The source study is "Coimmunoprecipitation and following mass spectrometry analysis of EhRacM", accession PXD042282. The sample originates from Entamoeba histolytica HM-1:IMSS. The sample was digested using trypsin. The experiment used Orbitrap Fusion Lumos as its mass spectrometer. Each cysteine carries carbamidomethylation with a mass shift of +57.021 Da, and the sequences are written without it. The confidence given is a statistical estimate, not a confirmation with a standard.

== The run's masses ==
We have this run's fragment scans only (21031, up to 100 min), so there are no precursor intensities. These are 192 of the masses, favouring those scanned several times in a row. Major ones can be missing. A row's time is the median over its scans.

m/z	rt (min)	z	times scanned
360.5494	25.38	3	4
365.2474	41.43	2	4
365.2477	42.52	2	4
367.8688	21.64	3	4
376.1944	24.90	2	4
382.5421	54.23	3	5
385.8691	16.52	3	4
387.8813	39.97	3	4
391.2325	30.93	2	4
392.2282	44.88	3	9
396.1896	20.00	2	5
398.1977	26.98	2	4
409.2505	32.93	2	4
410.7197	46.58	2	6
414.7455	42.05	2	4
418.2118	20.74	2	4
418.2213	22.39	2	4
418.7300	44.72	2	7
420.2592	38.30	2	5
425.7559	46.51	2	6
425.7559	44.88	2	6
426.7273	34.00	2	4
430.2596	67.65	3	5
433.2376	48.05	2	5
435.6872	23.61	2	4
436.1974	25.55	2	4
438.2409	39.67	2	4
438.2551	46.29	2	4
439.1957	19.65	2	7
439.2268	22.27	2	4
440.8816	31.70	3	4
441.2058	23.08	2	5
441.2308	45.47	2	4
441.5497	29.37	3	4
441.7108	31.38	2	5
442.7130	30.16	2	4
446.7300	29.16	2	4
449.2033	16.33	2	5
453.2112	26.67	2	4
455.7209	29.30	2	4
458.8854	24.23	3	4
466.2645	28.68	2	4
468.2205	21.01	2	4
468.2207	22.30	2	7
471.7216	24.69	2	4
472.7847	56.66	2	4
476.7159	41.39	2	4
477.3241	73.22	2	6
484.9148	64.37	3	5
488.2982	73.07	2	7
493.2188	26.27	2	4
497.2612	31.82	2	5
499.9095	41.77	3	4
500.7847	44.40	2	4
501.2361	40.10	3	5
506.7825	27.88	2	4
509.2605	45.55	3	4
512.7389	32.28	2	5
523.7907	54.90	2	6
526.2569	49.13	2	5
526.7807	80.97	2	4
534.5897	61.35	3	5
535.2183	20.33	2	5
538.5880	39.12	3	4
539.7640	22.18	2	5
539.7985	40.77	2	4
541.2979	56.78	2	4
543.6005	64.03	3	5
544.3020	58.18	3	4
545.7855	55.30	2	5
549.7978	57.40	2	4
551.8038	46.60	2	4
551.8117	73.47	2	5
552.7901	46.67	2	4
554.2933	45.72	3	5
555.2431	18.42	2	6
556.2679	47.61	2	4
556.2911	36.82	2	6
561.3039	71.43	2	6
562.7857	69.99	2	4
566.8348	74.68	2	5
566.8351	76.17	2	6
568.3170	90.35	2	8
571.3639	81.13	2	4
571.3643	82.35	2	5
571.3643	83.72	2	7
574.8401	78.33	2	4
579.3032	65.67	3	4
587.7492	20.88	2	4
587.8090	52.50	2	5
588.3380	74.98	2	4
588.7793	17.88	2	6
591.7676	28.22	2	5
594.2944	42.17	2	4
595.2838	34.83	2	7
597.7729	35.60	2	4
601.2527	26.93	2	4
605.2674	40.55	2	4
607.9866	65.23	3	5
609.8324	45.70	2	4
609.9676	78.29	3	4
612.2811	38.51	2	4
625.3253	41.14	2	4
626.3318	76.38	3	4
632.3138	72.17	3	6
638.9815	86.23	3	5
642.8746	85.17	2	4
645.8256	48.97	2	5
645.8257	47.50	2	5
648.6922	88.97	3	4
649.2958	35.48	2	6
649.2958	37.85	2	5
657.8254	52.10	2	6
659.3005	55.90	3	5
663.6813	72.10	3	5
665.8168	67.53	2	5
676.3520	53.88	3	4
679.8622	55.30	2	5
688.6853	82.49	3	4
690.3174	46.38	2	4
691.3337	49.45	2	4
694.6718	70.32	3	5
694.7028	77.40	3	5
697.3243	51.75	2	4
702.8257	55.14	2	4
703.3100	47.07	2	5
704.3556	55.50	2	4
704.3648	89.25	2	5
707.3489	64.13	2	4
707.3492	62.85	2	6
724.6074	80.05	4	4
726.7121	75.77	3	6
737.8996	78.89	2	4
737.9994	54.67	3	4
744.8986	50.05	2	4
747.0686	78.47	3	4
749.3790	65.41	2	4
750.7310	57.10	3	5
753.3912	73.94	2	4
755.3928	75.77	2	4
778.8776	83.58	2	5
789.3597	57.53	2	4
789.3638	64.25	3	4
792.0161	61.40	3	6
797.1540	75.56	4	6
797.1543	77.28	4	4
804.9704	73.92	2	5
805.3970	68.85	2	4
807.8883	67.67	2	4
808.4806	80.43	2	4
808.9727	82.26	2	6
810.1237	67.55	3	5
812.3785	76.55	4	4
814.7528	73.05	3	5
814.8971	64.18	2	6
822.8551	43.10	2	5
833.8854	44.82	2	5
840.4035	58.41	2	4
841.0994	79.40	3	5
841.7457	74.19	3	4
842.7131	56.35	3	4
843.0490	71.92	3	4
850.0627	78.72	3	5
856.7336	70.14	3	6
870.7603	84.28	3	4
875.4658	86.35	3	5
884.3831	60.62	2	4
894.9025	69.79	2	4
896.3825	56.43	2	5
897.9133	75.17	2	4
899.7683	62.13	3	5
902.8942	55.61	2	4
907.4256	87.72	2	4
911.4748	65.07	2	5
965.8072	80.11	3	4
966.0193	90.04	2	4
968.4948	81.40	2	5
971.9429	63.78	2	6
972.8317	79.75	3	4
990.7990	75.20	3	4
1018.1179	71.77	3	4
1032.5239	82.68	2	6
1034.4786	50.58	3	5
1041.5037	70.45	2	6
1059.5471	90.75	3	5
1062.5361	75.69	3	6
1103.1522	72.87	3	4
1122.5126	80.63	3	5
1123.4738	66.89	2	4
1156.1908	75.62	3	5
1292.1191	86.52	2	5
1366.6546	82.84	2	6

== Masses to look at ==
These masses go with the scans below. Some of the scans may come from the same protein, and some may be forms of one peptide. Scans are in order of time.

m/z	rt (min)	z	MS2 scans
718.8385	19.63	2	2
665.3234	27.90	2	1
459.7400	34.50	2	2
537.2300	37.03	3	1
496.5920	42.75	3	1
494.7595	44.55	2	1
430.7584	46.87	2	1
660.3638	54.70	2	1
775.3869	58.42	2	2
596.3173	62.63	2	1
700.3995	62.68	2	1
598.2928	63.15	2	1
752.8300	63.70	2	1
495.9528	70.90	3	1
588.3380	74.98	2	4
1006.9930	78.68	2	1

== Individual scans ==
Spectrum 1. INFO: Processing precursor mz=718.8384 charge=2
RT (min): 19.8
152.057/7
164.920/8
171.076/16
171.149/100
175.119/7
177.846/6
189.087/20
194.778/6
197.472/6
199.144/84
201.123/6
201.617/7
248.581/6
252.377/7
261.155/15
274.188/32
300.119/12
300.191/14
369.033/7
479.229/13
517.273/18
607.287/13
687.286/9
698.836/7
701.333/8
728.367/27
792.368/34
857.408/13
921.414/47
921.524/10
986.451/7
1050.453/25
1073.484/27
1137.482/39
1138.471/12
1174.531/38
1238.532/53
What each peak is: y2 +NK (261.16), y4 +M(+15.99)A (479.23), y5 +Q (607.29), y7 +GQ (792.37), y8 +E (921.41), y9 +E (1050.45), y10 +S (1137.48), y11 +T (1238.53), b2 +VV (199.14), b3 +T (300.19), y7-CH4SO (728.37), y8-CH4SO (857.41), y9-CH4SO (986.45), y10-CH4SO (1073.48), y11-CH4SO (1174.53), a2 (171.15), TS-H2O internal (171.08), TS internal (189.09), VT internal (201.12)
Match: VVTSEEGQQM(+15.99)ANK - confident, 99%

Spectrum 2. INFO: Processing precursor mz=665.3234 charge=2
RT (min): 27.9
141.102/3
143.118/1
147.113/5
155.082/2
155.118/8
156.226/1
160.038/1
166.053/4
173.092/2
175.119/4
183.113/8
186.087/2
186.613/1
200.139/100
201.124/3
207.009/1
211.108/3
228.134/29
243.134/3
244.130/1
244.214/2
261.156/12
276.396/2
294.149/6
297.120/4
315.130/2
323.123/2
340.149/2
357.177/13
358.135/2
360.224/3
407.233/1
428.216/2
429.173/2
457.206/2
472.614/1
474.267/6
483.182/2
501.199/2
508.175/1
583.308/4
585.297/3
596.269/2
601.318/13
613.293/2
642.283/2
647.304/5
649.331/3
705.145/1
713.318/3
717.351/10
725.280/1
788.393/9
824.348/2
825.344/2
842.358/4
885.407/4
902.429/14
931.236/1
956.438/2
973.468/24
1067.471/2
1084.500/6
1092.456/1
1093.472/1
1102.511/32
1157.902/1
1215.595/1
What each peak is: y1 +K (147.11), y2 +N (261.16), y3 +V (360.22), y4 +N (474.27), y6 +DQ (717.35), y7 +A (788.39), y8 +N (902.43), y9 +A (973.47), y10 +E (1102.51), y11 +I (1215.60), b2 +NI (228.13), b3 +E (357.18), b4 +A (428.22), b6 +NA (613.29), y2-NH3 (244.13), y5-NH3 (585.30), y8-NH3 (885.41), y9-NH3 (956.44), y10-H2O (1084.50), b2-NH3 (211.11), b3-NH3 (340.15), b6-NH3 (596.27), a2 (200.14), AN internal (186.09), IE internal (243.13), EAN-H2O internal (297.12), EAN internal (315.13), DQN internal (358.14), NADQ internal (429.17), DQNV internal (457.21)
Match: NIEANADQNVNK - confident, 99%

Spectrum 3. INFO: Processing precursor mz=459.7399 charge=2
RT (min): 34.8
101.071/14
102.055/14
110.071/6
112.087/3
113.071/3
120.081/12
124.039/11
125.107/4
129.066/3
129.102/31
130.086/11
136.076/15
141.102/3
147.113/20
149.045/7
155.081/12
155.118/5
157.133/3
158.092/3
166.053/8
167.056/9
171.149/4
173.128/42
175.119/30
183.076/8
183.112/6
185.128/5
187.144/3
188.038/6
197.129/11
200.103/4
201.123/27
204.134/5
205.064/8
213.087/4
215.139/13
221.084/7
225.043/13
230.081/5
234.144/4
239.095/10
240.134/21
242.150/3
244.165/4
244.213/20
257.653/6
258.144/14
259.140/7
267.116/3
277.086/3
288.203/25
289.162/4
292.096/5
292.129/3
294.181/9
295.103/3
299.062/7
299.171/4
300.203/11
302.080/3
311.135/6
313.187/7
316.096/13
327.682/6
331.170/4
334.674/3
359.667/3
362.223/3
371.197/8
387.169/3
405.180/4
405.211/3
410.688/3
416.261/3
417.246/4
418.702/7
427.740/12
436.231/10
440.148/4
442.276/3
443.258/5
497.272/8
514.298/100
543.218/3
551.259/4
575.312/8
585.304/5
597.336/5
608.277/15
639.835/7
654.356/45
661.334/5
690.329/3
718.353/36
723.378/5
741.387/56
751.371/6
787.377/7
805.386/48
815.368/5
What each peak is: y1 +R (175.12), y2 +L (288.20), y3 +E (417.25), y4 +P (514.30), y4++ (257.65), y5 +M(+15.99) (661.33), y5++ (331.17), y6 +G (718.35), y7 +S (805.39), b2 +LS (201.12), b3 +G (258.14), b4 +M(+15.99) (405.18), y1-NH3 (158.09), y4-NH3 (497.27), y5-CH4SO (597.34), y5-CH4SO++ (299.17), y6-CH4SO (654.36), y7-CH4SO (741.39), y7-H2O (787.38), b2-H2O (183.11), b3-H2O (240.13), b4-H2O (387.17), a2 (173.13), precursor-CH4SO++ (427.74), SGM(+15.99) internal (292.10), imm(E) (102.06), imm(R-NH3) (112.09)
Match: LSGM(+15.99)PELR - confident, 99%

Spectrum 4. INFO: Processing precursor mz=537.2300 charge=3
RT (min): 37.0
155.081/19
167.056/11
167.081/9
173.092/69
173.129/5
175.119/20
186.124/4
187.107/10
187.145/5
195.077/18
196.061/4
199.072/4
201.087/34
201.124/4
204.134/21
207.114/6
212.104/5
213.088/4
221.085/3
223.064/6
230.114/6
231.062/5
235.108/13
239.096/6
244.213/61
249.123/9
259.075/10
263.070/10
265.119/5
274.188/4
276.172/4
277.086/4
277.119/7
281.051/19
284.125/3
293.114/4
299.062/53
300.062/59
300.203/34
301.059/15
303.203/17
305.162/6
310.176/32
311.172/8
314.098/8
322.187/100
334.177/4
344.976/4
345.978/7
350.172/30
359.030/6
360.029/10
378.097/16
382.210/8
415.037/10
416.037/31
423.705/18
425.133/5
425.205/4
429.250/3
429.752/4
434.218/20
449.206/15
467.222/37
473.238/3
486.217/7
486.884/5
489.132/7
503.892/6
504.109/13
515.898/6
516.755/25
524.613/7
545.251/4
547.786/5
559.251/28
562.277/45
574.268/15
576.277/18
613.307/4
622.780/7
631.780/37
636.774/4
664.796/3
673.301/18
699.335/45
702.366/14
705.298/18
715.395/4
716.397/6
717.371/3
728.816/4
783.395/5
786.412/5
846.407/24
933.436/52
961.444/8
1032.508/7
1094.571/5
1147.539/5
What each peak is: y1 +R (175.12), y2 +V (274.19), y3 +C (434.22), y4 +Q (562.28), y5 +H (699.34), y5++ (350.17), y6 +F (846.41), y6++ (423.71), y7 +S (933.44), y7++ (467.22), y8 +V (1032.51), y8++ (516.76), y9 +D (1147.54), y9++ (574.27), y10++ +D (631.78), y11++ +M(+15.99) (705.30), b2 +AE (201.09), y4-NH3 (545.25), y10-H2O++ (622.78), y11-CH4SO++ (673.30), b3-CH4SO (284.13), a2 (173.09), precursor-CH4SO+++ (515.90), VSF internal (334.18), M(+15.99)DD internal (378.10), DVSF internal (449.21)
Match: AEM(+15.99)DDVSFHQCVR - confident, 99%

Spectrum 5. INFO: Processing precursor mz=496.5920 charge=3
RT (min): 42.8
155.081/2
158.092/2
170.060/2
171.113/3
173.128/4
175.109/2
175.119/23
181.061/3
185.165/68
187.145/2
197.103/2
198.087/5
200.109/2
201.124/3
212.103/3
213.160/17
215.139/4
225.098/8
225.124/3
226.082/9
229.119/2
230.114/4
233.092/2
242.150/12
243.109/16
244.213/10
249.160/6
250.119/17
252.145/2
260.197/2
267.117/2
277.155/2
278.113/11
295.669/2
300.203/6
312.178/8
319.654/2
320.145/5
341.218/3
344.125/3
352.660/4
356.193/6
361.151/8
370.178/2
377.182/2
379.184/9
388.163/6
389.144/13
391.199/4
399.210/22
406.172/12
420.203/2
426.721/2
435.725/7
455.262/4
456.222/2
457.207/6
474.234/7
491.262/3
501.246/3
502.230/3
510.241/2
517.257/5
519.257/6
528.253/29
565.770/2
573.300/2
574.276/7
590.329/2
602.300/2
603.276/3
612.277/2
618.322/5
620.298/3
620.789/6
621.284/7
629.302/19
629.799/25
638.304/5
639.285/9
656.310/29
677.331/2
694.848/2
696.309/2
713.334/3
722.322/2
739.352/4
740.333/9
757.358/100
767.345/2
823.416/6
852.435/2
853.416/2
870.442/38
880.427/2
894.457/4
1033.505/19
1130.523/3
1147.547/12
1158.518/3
What each peak is: y1 +R (175.12), y2 +H (312.18), y3 +S (399.21), y3++ (200.11), y4 +E (528.25), y5 +Q (656.31), y6 +T (757.36), y6++ (379.18), y7 +I (870.44), y7++ (435.73), y8 +Y (1033.51), y8++ (517.26), y9 +N (1147.55), y9++ (574.28), y10++ +Q (638.30), y11++ +L (694.85), b2 +VL (213.16), b3 +Q (341.22), b4 +N (455.26), b5 +Y (618.32), y1-NH3 (158.09), y4-H2O (510.24), y5-NH3 (639.29), y5-H2O++ (319.65), y5-NH3++ (320.15), y6-H2O (739.35), y6-NH3 (740.33), y6-H2O++ (370.18), y7-H2O (852.44), y7-NH3 (853.42), y7-H2O++ (426.72), y9-NH3 (1130.52), y9-NH3++ (565.77), y10-H2O++ (629.30), y10-NH3++ (629.80), a2 (185.17), a5 (590.33), IT-CO internal (187.15), SH-CO internal (197.10), TQ-H2O internal (212.10), IT internal (215.14), SH internal (225.10), TQ internal (230.11), LQ internal (242.15), QN internal (243.11), YI-CO internal (249.16), NY-CO internal (250.12), YI internal (277.16), NY internal (278.11), LQN internal (356.19), NYI internal (391.20), QNY internal (406.17), LQNY internal (519.26)
Match: VLQNYITQESHR - confident, 99%

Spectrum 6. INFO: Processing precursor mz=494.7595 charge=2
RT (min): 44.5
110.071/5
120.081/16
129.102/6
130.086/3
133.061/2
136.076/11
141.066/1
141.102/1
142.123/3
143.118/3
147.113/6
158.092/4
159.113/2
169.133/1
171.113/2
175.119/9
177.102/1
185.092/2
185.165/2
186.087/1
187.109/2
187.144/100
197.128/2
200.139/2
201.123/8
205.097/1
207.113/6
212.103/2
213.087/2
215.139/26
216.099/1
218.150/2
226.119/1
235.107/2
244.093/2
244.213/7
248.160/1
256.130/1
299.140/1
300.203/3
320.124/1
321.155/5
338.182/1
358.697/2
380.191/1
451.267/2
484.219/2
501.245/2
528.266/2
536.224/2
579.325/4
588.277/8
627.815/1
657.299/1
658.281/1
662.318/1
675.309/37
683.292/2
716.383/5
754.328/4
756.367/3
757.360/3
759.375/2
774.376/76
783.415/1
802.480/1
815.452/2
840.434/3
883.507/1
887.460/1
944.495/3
What each peak is: y1 +R (175.12), y2 +Y (338.18), y3 +Y (501.25), y4 +S (588.28), y5 +S (675.31), y6 +V (774.38), y7 +I (887.46), b2 +TI (215.14), y1-NH3 (158.09), y2-NH3 (321.16), y3-NH3 (484.22), y5-H2O (657.30), y5-NH3 (658.28), y6-H2O (756.37), b2-H2O (197.13), a2 (187.14), VS-CO internal (159.11), VS internal (187.11), imm(Y) (136.08)
Match: TIVSSYYR - confident, 99%

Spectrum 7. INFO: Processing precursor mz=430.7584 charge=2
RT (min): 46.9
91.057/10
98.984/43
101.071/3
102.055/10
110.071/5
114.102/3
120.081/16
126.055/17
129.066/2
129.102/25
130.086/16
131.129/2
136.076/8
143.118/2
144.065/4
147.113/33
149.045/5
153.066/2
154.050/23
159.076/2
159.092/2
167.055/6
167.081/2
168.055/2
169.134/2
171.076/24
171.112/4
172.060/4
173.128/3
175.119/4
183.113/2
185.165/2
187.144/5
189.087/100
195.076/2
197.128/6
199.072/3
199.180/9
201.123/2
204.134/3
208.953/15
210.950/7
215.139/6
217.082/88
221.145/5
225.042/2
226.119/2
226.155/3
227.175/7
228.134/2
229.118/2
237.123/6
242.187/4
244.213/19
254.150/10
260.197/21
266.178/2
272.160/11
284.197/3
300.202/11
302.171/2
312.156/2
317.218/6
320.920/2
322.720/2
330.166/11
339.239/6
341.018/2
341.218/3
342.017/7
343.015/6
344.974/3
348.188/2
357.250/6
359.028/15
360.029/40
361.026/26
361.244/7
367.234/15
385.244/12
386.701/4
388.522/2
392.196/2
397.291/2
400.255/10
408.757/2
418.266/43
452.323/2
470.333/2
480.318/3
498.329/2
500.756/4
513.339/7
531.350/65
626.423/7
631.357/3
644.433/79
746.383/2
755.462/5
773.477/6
What each peak is: y1 +K (147.11), y2 +I (260.20), y3 +T (361.24), y4 +G (418.27), y5 +L (531.35), y5++ (266.18), y6 +I (644.43), y6++ (322.72), y7 +E (773.48), b2 +SE (217.08), b3 +I (330.17), y1-H2O (129.10), y1-NH3 (130.09), y2-H2O (242.19), y4-H2O (400.26), y4-NH3++ (201.12), y5-H2O (513.34), y6-H2O (626.42), y7-H2O (755.46), b2-H2O (199.07), b3-H2O (312.16), a2 (189.09), a3 (302.17), LG-CO internal (143.12), GT internal (159.08), LG internal (171.11), TI-CO internal (187.14), TI-H2O internal (197.13), IL-CO internal (199.18), TI internal (215.14), IL internal (227.18), LGT-H2O internal (254.15), LGT internal (272.16), ILG internal (284.20), ILGT internal (385.24), imm(E) (102.06)
Match: SEILGTIK - confident, 99%

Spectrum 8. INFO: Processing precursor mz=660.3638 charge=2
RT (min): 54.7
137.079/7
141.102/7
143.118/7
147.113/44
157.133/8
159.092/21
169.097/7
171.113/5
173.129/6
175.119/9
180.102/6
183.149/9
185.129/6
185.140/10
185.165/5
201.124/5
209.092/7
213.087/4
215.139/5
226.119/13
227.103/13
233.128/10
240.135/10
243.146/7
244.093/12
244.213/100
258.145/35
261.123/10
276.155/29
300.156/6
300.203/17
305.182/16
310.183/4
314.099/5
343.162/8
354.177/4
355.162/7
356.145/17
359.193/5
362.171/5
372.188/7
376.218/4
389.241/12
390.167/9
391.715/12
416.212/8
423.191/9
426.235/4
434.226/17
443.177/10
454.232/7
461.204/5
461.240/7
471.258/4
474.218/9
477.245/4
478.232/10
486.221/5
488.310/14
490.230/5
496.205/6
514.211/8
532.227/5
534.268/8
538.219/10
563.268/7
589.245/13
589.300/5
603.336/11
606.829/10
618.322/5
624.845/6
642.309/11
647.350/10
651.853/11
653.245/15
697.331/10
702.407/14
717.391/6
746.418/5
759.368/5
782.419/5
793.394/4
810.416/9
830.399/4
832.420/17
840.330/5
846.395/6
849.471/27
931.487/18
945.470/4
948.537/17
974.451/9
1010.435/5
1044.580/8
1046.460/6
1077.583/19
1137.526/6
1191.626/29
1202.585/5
What each peak is: y1 +K (147.11), y2 +E (276.16), y3 +I (389.24), y4 +V (488.31), y5 +D (603.34), y6 +V (702.41), y7 +F (849.47), y8 +V (948.54), y9 +E (1077.58), y10 +N (1191.63), b2 +KN (243.15), b3 +E (372.19), b4 +V (471.26), b5 +F (618.32), b6 +V (717.39), b6++ (359.19), b7 +D (832.42), b8 +V (931.49), b9 +I (1044.58), y2-H2O (258.15), b2-NH3 (226.12), b3-H2O (354.18), b3-NH3 (355.16), b4-NH3 (454.23), precursor-NH3++ (651.85), NEV internal (343.16), FVD internal (362.17), VFVD internal (461.24), NEVF internal (490.23)
Match: KNEVFVDVIEK - confident, 99%
Likely co-fragmented peptide: YPIEHGIVNNWDDM(+15.99)EK/3 at m/z 659.30, with b2 (261.12), y3 (423.19), y4 (538.22), y5 (653.25), b6 (697.33), b7 (810.42)

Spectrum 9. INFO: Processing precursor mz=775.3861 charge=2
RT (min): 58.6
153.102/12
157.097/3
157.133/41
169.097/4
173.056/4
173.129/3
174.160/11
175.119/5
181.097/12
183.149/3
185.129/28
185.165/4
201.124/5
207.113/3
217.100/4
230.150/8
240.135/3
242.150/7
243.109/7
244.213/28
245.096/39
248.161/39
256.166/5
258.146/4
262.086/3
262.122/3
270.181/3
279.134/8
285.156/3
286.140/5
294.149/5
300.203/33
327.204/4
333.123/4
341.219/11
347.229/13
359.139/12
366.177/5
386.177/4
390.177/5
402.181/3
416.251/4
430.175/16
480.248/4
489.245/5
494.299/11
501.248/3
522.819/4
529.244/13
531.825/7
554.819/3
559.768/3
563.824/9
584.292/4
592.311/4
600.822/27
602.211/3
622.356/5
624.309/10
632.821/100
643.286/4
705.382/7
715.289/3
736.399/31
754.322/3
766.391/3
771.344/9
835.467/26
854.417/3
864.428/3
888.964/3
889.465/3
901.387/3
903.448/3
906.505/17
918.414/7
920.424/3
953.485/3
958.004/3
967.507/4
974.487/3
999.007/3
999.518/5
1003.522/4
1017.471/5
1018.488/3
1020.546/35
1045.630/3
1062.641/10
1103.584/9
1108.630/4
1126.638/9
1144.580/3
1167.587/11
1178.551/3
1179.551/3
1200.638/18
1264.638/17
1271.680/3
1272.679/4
What each peak is: y2 +TK (248.16), y3 +V (347.23), y4 +F (494.30), y5 +Q (622.36), y6 +N (736.40), y7 +V (835.47), y8 +A (906.51), y9 +N (1020.55), y10 +M(+15.99) (1167.59), y10++ (584.29), y11 +P (1264.64), y11++ (632.82), b2 +GD (173.06), b3 +I (286.14), y2-H2O (230.15), y9-NH3 (1003.52), y10-CH4SO (1103.58), y11-CH4SO (1200.64), y11-CH4SO++ (600.82), y11-NH3++ (624.31), a3 (258.15), NAV internal (285.16), M(+15.99)NA internal (333.12), PM(+15.99)N internal (359.14), NQF internal (390.18), PM(+15.99)NA internal (430.18), VNQF internal (489.25), PM(+15.99)NAV internal (529.24), PM(+15.99)NAVN internal (643.29)
Match: GDIPM(+15.99)NAVNQFVTK - confident, 99%

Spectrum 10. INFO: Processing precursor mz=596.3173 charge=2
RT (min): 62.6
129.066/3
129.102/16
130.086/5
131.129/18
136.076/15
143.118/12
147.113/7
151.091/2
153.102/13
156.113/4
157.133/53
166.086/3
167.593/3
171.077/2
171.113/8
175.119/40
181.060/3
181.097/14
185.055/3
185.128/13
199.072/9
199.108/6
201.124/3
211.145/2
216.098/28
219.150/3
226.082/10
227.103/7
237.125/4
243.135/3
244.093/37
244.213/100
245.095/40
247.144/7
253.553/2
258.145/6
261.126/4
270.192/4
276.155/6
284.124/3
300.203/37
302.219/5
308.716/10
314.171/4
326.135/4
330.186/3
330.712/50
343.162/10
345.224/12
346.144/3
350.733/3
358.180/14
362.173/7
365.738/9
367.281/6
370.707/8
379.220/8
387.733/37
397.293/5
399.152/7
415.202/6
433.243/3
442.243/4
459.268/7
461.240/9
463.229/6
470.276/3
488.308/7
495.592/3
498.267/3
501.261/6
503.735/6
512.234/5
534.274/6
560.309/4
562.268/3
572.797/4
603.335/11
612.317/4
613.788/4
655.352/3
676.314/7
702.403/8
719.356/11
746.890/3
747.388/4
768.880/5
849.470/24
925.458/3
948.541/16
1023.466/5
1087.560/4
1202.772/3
Compared with scan 8, this peptide measures about 128.09 Da lighter. Shared peaks include scan 8's y1, y2, y4, y5, y6, y7 and y8. Moved by the same mass: scan 8's b3 to 244.09 (b2 here), b4 to 343.16 (b3 here).
What each peak is: y1 +K (147.11), y2 +E (276.16), y4 +VI (488.31), y5 +D (603.34), y6 +V (702.40), y7 +F (849.47), y8 +V (948.54), b2 +NE (244.09), b3 +V (343.16), y1-H2O (129.10), y1-NH3 (130.09), y2-H2O (258.15), b2-H2O (226.08), b3-NH3 (326.14), a2 (216.10)
Match: NEVFVDVIEK - confident, 99%

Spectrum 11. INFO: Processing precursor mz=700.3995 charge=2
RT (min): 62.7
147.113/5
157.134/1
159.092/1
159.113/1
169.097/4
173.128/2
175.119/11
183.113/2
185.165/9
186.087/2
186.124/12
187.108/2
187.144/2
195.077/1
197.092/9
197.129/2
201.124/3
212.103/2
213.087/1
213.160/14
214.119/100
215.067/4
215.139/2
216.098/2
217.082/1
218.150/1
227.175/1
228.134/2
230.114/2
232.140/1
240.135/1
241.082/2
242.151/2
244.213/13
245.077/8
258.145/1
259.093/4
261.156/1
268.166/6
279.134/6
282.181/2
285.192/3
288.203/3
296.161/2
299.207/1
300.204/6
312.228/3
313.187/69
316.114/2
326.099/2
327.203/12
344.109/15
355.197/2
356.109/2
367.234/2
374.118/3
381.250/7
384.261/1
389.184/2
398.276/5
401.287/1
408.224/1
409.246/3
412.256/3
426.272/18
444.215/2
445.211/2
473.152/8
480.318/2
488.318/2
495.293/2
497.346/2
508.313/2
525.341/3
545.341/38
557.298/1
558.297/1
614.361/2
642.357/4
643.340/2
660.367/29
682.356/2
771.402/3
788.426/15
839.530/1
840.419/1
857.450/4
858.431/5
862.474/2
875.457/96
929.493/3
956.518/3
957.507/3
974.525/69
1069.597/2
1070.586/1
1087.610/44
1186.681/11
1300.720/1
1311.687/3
What each peak is: y1 +R (175.12), y2 +L (288.20), y3 +L (401.29), y4 +S (488.32), y5 +G (545.34), y6 +N(+0.98) (660.37), y7 +Q (788.43), y8 +S (875.46), y9 +V (974.53), y10 +L (1087.61), y11 +V (1186.68), y12 +N (1300.72), b2 +VN (214.12), b3 +V (313.19), b4 +L (426.27), b5 +V (525.34), y3-NH3 (384.26), y6-H2O (642.36), y6-NH3 (643.34), y7-NH3 (771.40), y8-H2O (857.45), y8-NH3 (858.43), y9-H2O (956.52), y9-NH3 (957.51), y10-H2O (1069.60), y10-NH3 (1070.59), b2-NH3 (197.09), b3-NH3 (296.16), b4-NH3 (409.25), b5-NH3 (508.31), a2 (186.12), a3 (285.19), a4 (398.28), a5 (497.35), VS-CO internal (159.11), VS-H2O internal (169.10), SL-CO internal (173.13), SL-H2O internal (183.11), VL-CO internal (185.17), VS internal (187.11), SL internal (201.12), VL internal (213.16), SQ internal (216.10), LL internal (227.18), GSL-H2O internal (240.14), GSL internal (258.15), VLV internal (312.23), NVL internal (327.20)
Match: VNVLVSQN(+0.98)GSLLR - confident, 99%

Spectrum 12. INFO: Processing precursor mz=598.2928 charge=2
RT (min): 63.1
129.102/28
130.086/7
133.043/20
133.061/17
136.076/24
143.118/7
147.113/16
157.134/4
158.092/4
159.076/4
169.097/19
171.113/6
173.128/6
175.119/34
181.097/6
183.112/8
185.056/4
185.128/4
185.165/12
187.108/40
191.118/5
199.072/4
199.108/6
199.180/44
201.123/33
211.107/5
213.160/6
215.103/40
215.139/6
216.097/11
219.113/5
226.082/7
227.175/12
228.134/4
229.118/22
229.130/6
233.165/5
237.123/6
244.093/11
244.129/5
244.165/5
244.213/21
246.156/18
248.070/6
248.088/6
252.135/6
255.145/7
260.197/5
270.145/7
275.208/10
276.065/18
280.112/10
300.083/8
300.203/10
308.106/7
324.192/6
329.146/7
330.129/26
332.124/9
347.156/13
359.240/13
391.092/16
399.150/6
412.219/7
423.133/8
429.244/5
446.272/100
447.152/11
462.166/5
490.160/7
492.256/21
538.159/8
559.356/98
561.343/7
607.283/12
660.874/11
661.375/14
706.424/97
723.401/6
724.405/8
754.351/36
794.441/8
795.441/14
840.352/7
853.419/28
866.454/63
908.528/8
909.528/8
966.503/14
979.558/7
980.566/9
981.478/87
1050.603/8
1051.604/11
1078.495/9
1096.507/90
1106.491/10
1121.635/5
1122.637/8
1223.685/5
What each peak is: y1 +R (175.12), y2 +A (246.16), y3 +L (359.24), y4 +S (446.27), y5 +I (559.36), y6 +F (706.42), y7 +C (866.45), y8 +D (981.48), y9 +D (1096.51), b2 +VD (215.10), b3 +D (330.13), b4 +C (490.16), y1-NH3 (158.09), y2-NH3 (229.13), y4-NH3 (429.24), y9-H2O (1078.50), a2 (187.11), a4 (462.17), LA-CO internal (157.13), IS-CO internal (173.13), IS-H2O internal (183.11), LA internal (185.13), IS internal (201.12), DC-CO internal (248.07), DC internal (276.07), CF-CO internal (280.11), CF internal (308.11), DDC internal (391.09), DCF internal (423.13), DDCF internal (538.16), imm(C(cam)) (133.04)
Match: VDDCFISLAR - confident, 99%
Likely co-fragmented peptide: EVIVFDGYPR/2 at m/z 597.81, with b2 (229.12), y4 (492.26), y5 (607.28), y6 (754.35), y7 (853.42), y8 (966.50)

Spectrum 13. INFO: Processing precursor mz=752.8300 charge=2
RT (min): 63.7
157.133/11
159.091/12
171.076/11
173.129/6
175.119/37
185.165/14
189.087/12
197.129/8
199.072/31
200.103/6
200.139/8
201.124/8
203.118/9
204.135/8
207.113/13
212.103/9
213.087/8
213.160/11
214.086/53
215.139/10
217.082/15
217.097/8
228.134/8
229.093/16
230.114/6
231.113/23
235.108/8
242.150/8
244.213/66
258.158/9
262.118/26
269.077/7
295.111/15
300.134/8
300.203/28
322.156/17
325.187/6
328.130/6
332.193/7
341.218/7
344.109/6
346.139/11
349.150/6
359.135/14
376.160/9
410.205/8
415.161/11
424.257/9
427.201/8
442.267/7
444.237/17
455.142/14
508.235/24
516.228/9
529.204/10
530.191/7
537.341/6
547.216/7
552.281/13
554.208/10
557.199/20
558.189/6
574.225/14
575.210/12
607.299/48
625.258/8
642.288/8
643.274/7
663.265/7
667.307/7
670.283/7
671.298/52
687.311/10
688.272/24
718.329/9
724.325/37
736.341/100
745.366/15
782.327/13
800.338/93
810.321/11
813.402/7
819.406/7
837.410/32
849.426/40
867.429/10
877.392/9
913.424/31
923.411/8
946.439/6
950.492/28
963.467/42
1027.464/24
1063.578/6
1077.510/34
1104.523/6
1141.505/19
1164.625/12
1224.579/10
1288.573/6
What each peak is: y1 +R (175.12), y2 +M(+15.99) (322.16), y3 +W (508.24), y4 +Y (671.30), y5 +E (800.34), y6 +I (913.42), y7 +N (1027.46), y8 +N (1141.51), y9 +F (1288.57), b2 +ES (217.08), y2-CH4SO (258.16), y3-CH4SO (444.24), y4-CH4SO (607.30), y5-CH4SO (736.34), y5-H2O (782.33), y6-CH4SO (849.43), y7-CH4SO (963.47), y8-CH4SO (1077.51), y9-CH4SO (1224.58), b2-H2O (199.07), b3-H2O (346.14), b5-H2O (574.23), b5-NH3 (575.21), b6-H2O (687.31), a2 (189.09), SFN internal (349.15), FNN internal (376.16), imm(W) (159.09)
Match: ESFNNIEYWM(+15.99)R - confident, 99%

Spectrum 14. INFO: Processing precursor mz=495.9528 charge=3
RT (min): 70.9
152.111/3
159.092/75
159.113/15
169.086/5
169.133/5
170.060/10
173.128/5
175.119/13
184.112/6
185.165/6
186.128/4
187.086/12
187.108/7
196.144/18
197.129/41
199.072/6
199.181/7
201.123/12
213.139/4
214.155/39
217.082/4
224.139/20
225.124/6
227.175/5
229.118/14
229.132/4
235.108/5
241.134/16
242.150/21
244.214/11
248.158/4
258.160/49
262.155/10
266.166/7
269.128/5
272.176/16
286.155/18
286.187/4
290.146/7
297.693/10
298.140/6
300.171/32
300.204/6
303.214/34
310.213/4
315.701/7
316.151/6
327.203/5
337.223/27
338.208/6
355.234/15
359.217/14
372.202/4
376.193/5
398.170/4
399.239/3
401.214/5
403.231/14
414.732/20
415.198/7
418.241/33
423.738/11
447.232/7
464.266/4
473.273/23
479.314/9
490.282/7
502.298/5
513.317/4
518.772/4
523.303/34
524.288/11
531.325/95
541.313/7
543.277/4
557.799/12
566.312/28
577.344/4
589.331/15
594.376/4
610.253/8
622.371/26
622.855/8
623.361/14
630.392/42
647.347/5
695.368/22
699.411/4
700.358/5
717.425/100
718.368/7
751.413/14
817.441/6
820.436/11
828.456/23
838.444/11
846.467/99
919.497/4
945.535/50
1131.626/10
What each peak is: y2 +RK (303.21), y2++ (152.11), y3 +D (418.24), y4 +I (531.33), y4++ (266.17), y5 +V (630.39), y5++ (315.70), y6 +S (717.43), y6++ (359.22), y7 +E (846.47), y7++ (423.74), y8 +V (945.54), y8++ (473.27), y9 +W (1131.63), y9++ (566.31), y10++ +I (622.86), b2 +QL (242.15), b3 +I (355.23), b4 +W (541.31), y2-NH3 (286.19), y3-NH3 (401.21), y4-H2O (513.32), y6-H2O (699.41), y7-H2O (828.46), y7-H2O++ (414.73), y8-H2O++ (464.27), y9-NH3++ (557.80), b2-H2O (224.14), b2-NH3 (225.12), b3-H2O (337.22), b3-NH3 (338.21), b4-H2O (523.30), b4-NH3 (524.29), b5-H2O (622.37), b5-NH3 (623.36), b6-H2O (751.41), b7-H2O (838.44), a2 (214.16), precursor-NH3+++ (490.28), SV-CO internal (159.11), SV internal (187.11), ES-H2O internal (199.07), LI-CO internal (199.18), VE-CO internal (201.12), ES internal (217.08), LI internal (227.18), VE internal (229.12), WV-CO internal (258.16), IW-CO internal (272.18), WV internal (286.16), VES-H2O internal (298.14), IW internal (300.17), VES internal (316.15), IWV internal (399.24), WVE internal (415.20), imm(W) (159.09)
Match: QLIWVESVIDRK - confident, 99%

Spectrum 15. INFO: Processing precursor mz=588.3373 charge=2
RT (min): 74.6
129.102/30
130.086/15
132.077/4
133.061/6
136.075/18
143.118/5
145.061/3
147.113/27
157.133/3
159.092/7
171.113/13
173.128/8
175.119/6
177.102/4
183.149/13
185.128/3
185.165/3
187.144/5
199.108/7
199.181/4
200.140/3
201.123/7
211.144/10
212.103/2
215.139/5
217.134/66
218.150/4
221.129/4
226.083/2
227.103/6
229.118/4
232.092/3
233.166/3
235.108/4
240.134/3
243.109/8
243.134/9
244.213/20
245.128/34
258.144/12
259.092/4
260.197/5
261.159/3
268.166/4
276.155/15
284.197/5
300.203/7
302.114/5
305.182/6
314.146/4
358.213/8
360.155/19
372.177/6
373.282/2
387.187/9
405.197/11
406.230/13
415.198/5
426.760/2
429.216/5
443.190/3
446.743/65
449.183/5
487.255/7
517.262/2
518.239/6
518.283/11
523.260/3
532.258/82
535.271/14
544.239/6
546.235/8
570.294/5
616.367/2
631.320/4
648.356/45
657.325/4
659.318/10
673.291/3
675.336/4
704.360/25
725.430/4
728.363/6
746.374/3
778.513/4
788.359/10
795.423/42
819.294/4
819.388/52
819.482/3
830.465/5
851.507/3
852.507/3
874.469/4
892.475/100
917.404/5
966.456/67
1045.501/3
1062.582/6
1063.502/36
What each peak is: y1 +K (147.11), y2 +A (218.15), y3 +S (305.18), y4 +T (406.23), y5 +E (535.27), y6 +L (648.36), y7 +F (795.42), y8 +P (892.48), y8++ (446.74), y10 +GI (1062.58), b2 +LG (171.11), b3 +I (284.20), y1-H2O (129.10), y1-NH3 (130.09), y2-H2O (200.14), y2-NH3 (201.12), y5-H2O (517.26), y8-H2O (874.47), a2 (143.12), GIP internal (268.17), PFLE internal (487.26), PFLETS internal (675.34)
Match: LGIPFLETSAK - confident, 99%
Likely co-fragmented peptide: IPFDWLEEK/2 at m/z 588.80, with b2 (211.14), y2 (276.16), b3 (358.21), y3 (405.20), y4 (518.28), b5 (659.32), y5 (704.36), y6 (819.39), y7 (966.46), y8 (1063.50)

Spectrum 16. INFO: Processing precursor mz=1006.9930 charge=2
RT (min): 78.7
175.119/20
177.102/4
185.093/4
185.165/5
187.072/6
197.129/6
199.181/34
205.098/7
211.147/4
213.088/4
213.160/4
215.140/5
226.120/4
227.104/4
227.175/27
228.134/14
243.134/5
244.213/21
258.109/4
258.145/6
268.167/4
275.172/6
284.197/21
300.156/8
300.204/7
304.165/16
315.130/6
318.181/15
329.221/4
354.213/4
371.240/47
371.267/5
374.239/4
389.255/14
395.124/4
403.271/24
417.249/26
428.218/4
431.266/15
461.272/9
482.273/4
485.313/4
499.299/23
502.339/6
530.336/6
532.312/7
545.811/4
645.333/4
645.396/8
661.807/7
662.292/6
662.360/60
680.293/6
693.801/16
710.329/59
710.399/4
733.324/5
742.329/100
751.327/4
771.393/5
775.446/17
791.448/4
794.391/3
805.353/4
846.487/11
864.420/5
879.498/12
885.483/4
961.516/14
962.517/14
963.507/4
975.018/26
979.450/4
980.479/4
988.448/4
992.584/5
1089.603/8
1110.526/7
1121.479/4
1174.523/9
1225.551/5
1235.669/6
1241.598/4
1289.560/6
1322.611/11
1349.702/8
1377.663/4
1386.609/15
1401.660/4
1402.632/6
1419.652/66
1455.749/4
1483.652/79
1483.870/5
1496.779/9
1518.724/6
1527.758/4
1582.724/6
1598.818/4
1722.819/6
What each peak is: y1 +R (175.12), y7 (988.45), y9 +GE (1174.52), y10 +D (1289.56), y11 +P (1386.61), y11++ (693.80), y12 +P (1483.65), y12++ (742.33), y13 +V (1582.72), b2 +II (227.18), b3 +G (284.20), b4 +F (431.27), b5 +V (530.34), y9-CH4SO (1110.53), y10-CH4SO (1225.55), y11-CH4SO++ (661.81), y12-CH4SO (1419.65), y12-CH4SO++ (710.33), y12-H2O++ (733.32), y13-CH4SO (1518.72), y15-CH4SO (1722.82), a2 (199.18), a4 (403.27), a5 (502.34), GFV internal (304.17), IGF internal (318.18), IGFV internal (417.25)
Match: IIGFVPPDGEFELM(+15.99)NYR - confident, 99%

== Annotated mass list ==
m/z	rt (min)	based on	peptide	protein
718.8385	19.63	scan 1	VVTSEEGQQM(+15.99)ANK	Ras-related protein Rab-1 (A0A8U0WPS5)
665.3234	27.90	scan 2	NIEANADQNVNK	Ras-related protein Rab-1 (A0A8U0WPS5)
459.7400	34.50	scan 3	LSGM(+15.99)PELR	AP-1 complex subunit mu-2, putative (A0A8U0WP62)
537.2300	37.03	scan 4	AEM(+15.99)DDVSFHQCVR	AP-1 complex subunit mu-2, putative (A0A8U0WP62)
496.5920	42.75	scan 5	VLQNYITQESHR	AP-1 complex subunit mu-2, putative (A0A8U0WP62)
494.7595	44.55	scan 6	TIVSSYYR	Ras-related protein Rab-1 (A0A8U0WPS5)
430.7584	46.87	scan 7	SEILGTIK	AP-1 complex subunit mu-2, putative (A0A8U0WP62)
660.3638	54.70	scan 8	KNEVFVDVIEK	AP-1 complex subunit mu-2, putative (A0A8U0WP62)
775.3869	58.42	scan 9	GDIPM(+15.99)NAVNQFVTK	AP-1 complex subunit mu-2, putative (A0A8U0WP62)
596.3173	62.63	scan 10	NEVFVDVIEK	AP-1 complex subunit mu-2, putative (A0A8U0WP62)
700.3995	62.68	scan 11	VNVLVSQN(+0.98)GSLLR	AP-1 complex subunit mu-2, putative (A0A8U0WP62)
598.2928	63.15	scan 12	VDDCFISLAR	Ras-related protein Rab-1 (A0A8U0WPS5)
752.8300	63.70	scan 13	ESFNNIEYWM(+15.99)R	Ras-related protein Rab-1 (A0A8U0WPS5)
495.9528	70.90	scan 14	QLIWVESVIDRK	AP-1 complex subunit mu-2, putative (A0A8U0WP62)
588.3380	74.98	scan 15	LGIPFLETSAK	Ras-related protein Rab-1 (A0A8U0WPS5)
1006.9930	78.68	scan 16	IIGFVPPDGEFELM(+15.99)NYR	AP-1 complex subunit mu-2, putative (A0A8U0WP62)

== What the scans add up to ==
- Scans 1, 2, 6, 12, 13 and 15: 6 peptides of Ras-related protein Rab-1 (EHI_199820, A0A8U0WPS5). These scans cover residues 71-78, 93-115, 129-152 and 157-166 of its 199 residues.
- Scans 3, 4, 5, 7, 8, 9, 10, 11, 14 and 16: 10 peptides of AP-1 complex subunit mu-2, putative (EHI_124460, A0A8U0WP62). These scans cover residues 23-36, 129-140, 168-199, 204-211, 235-247, 256-272 and 279-290 of its 427 residues.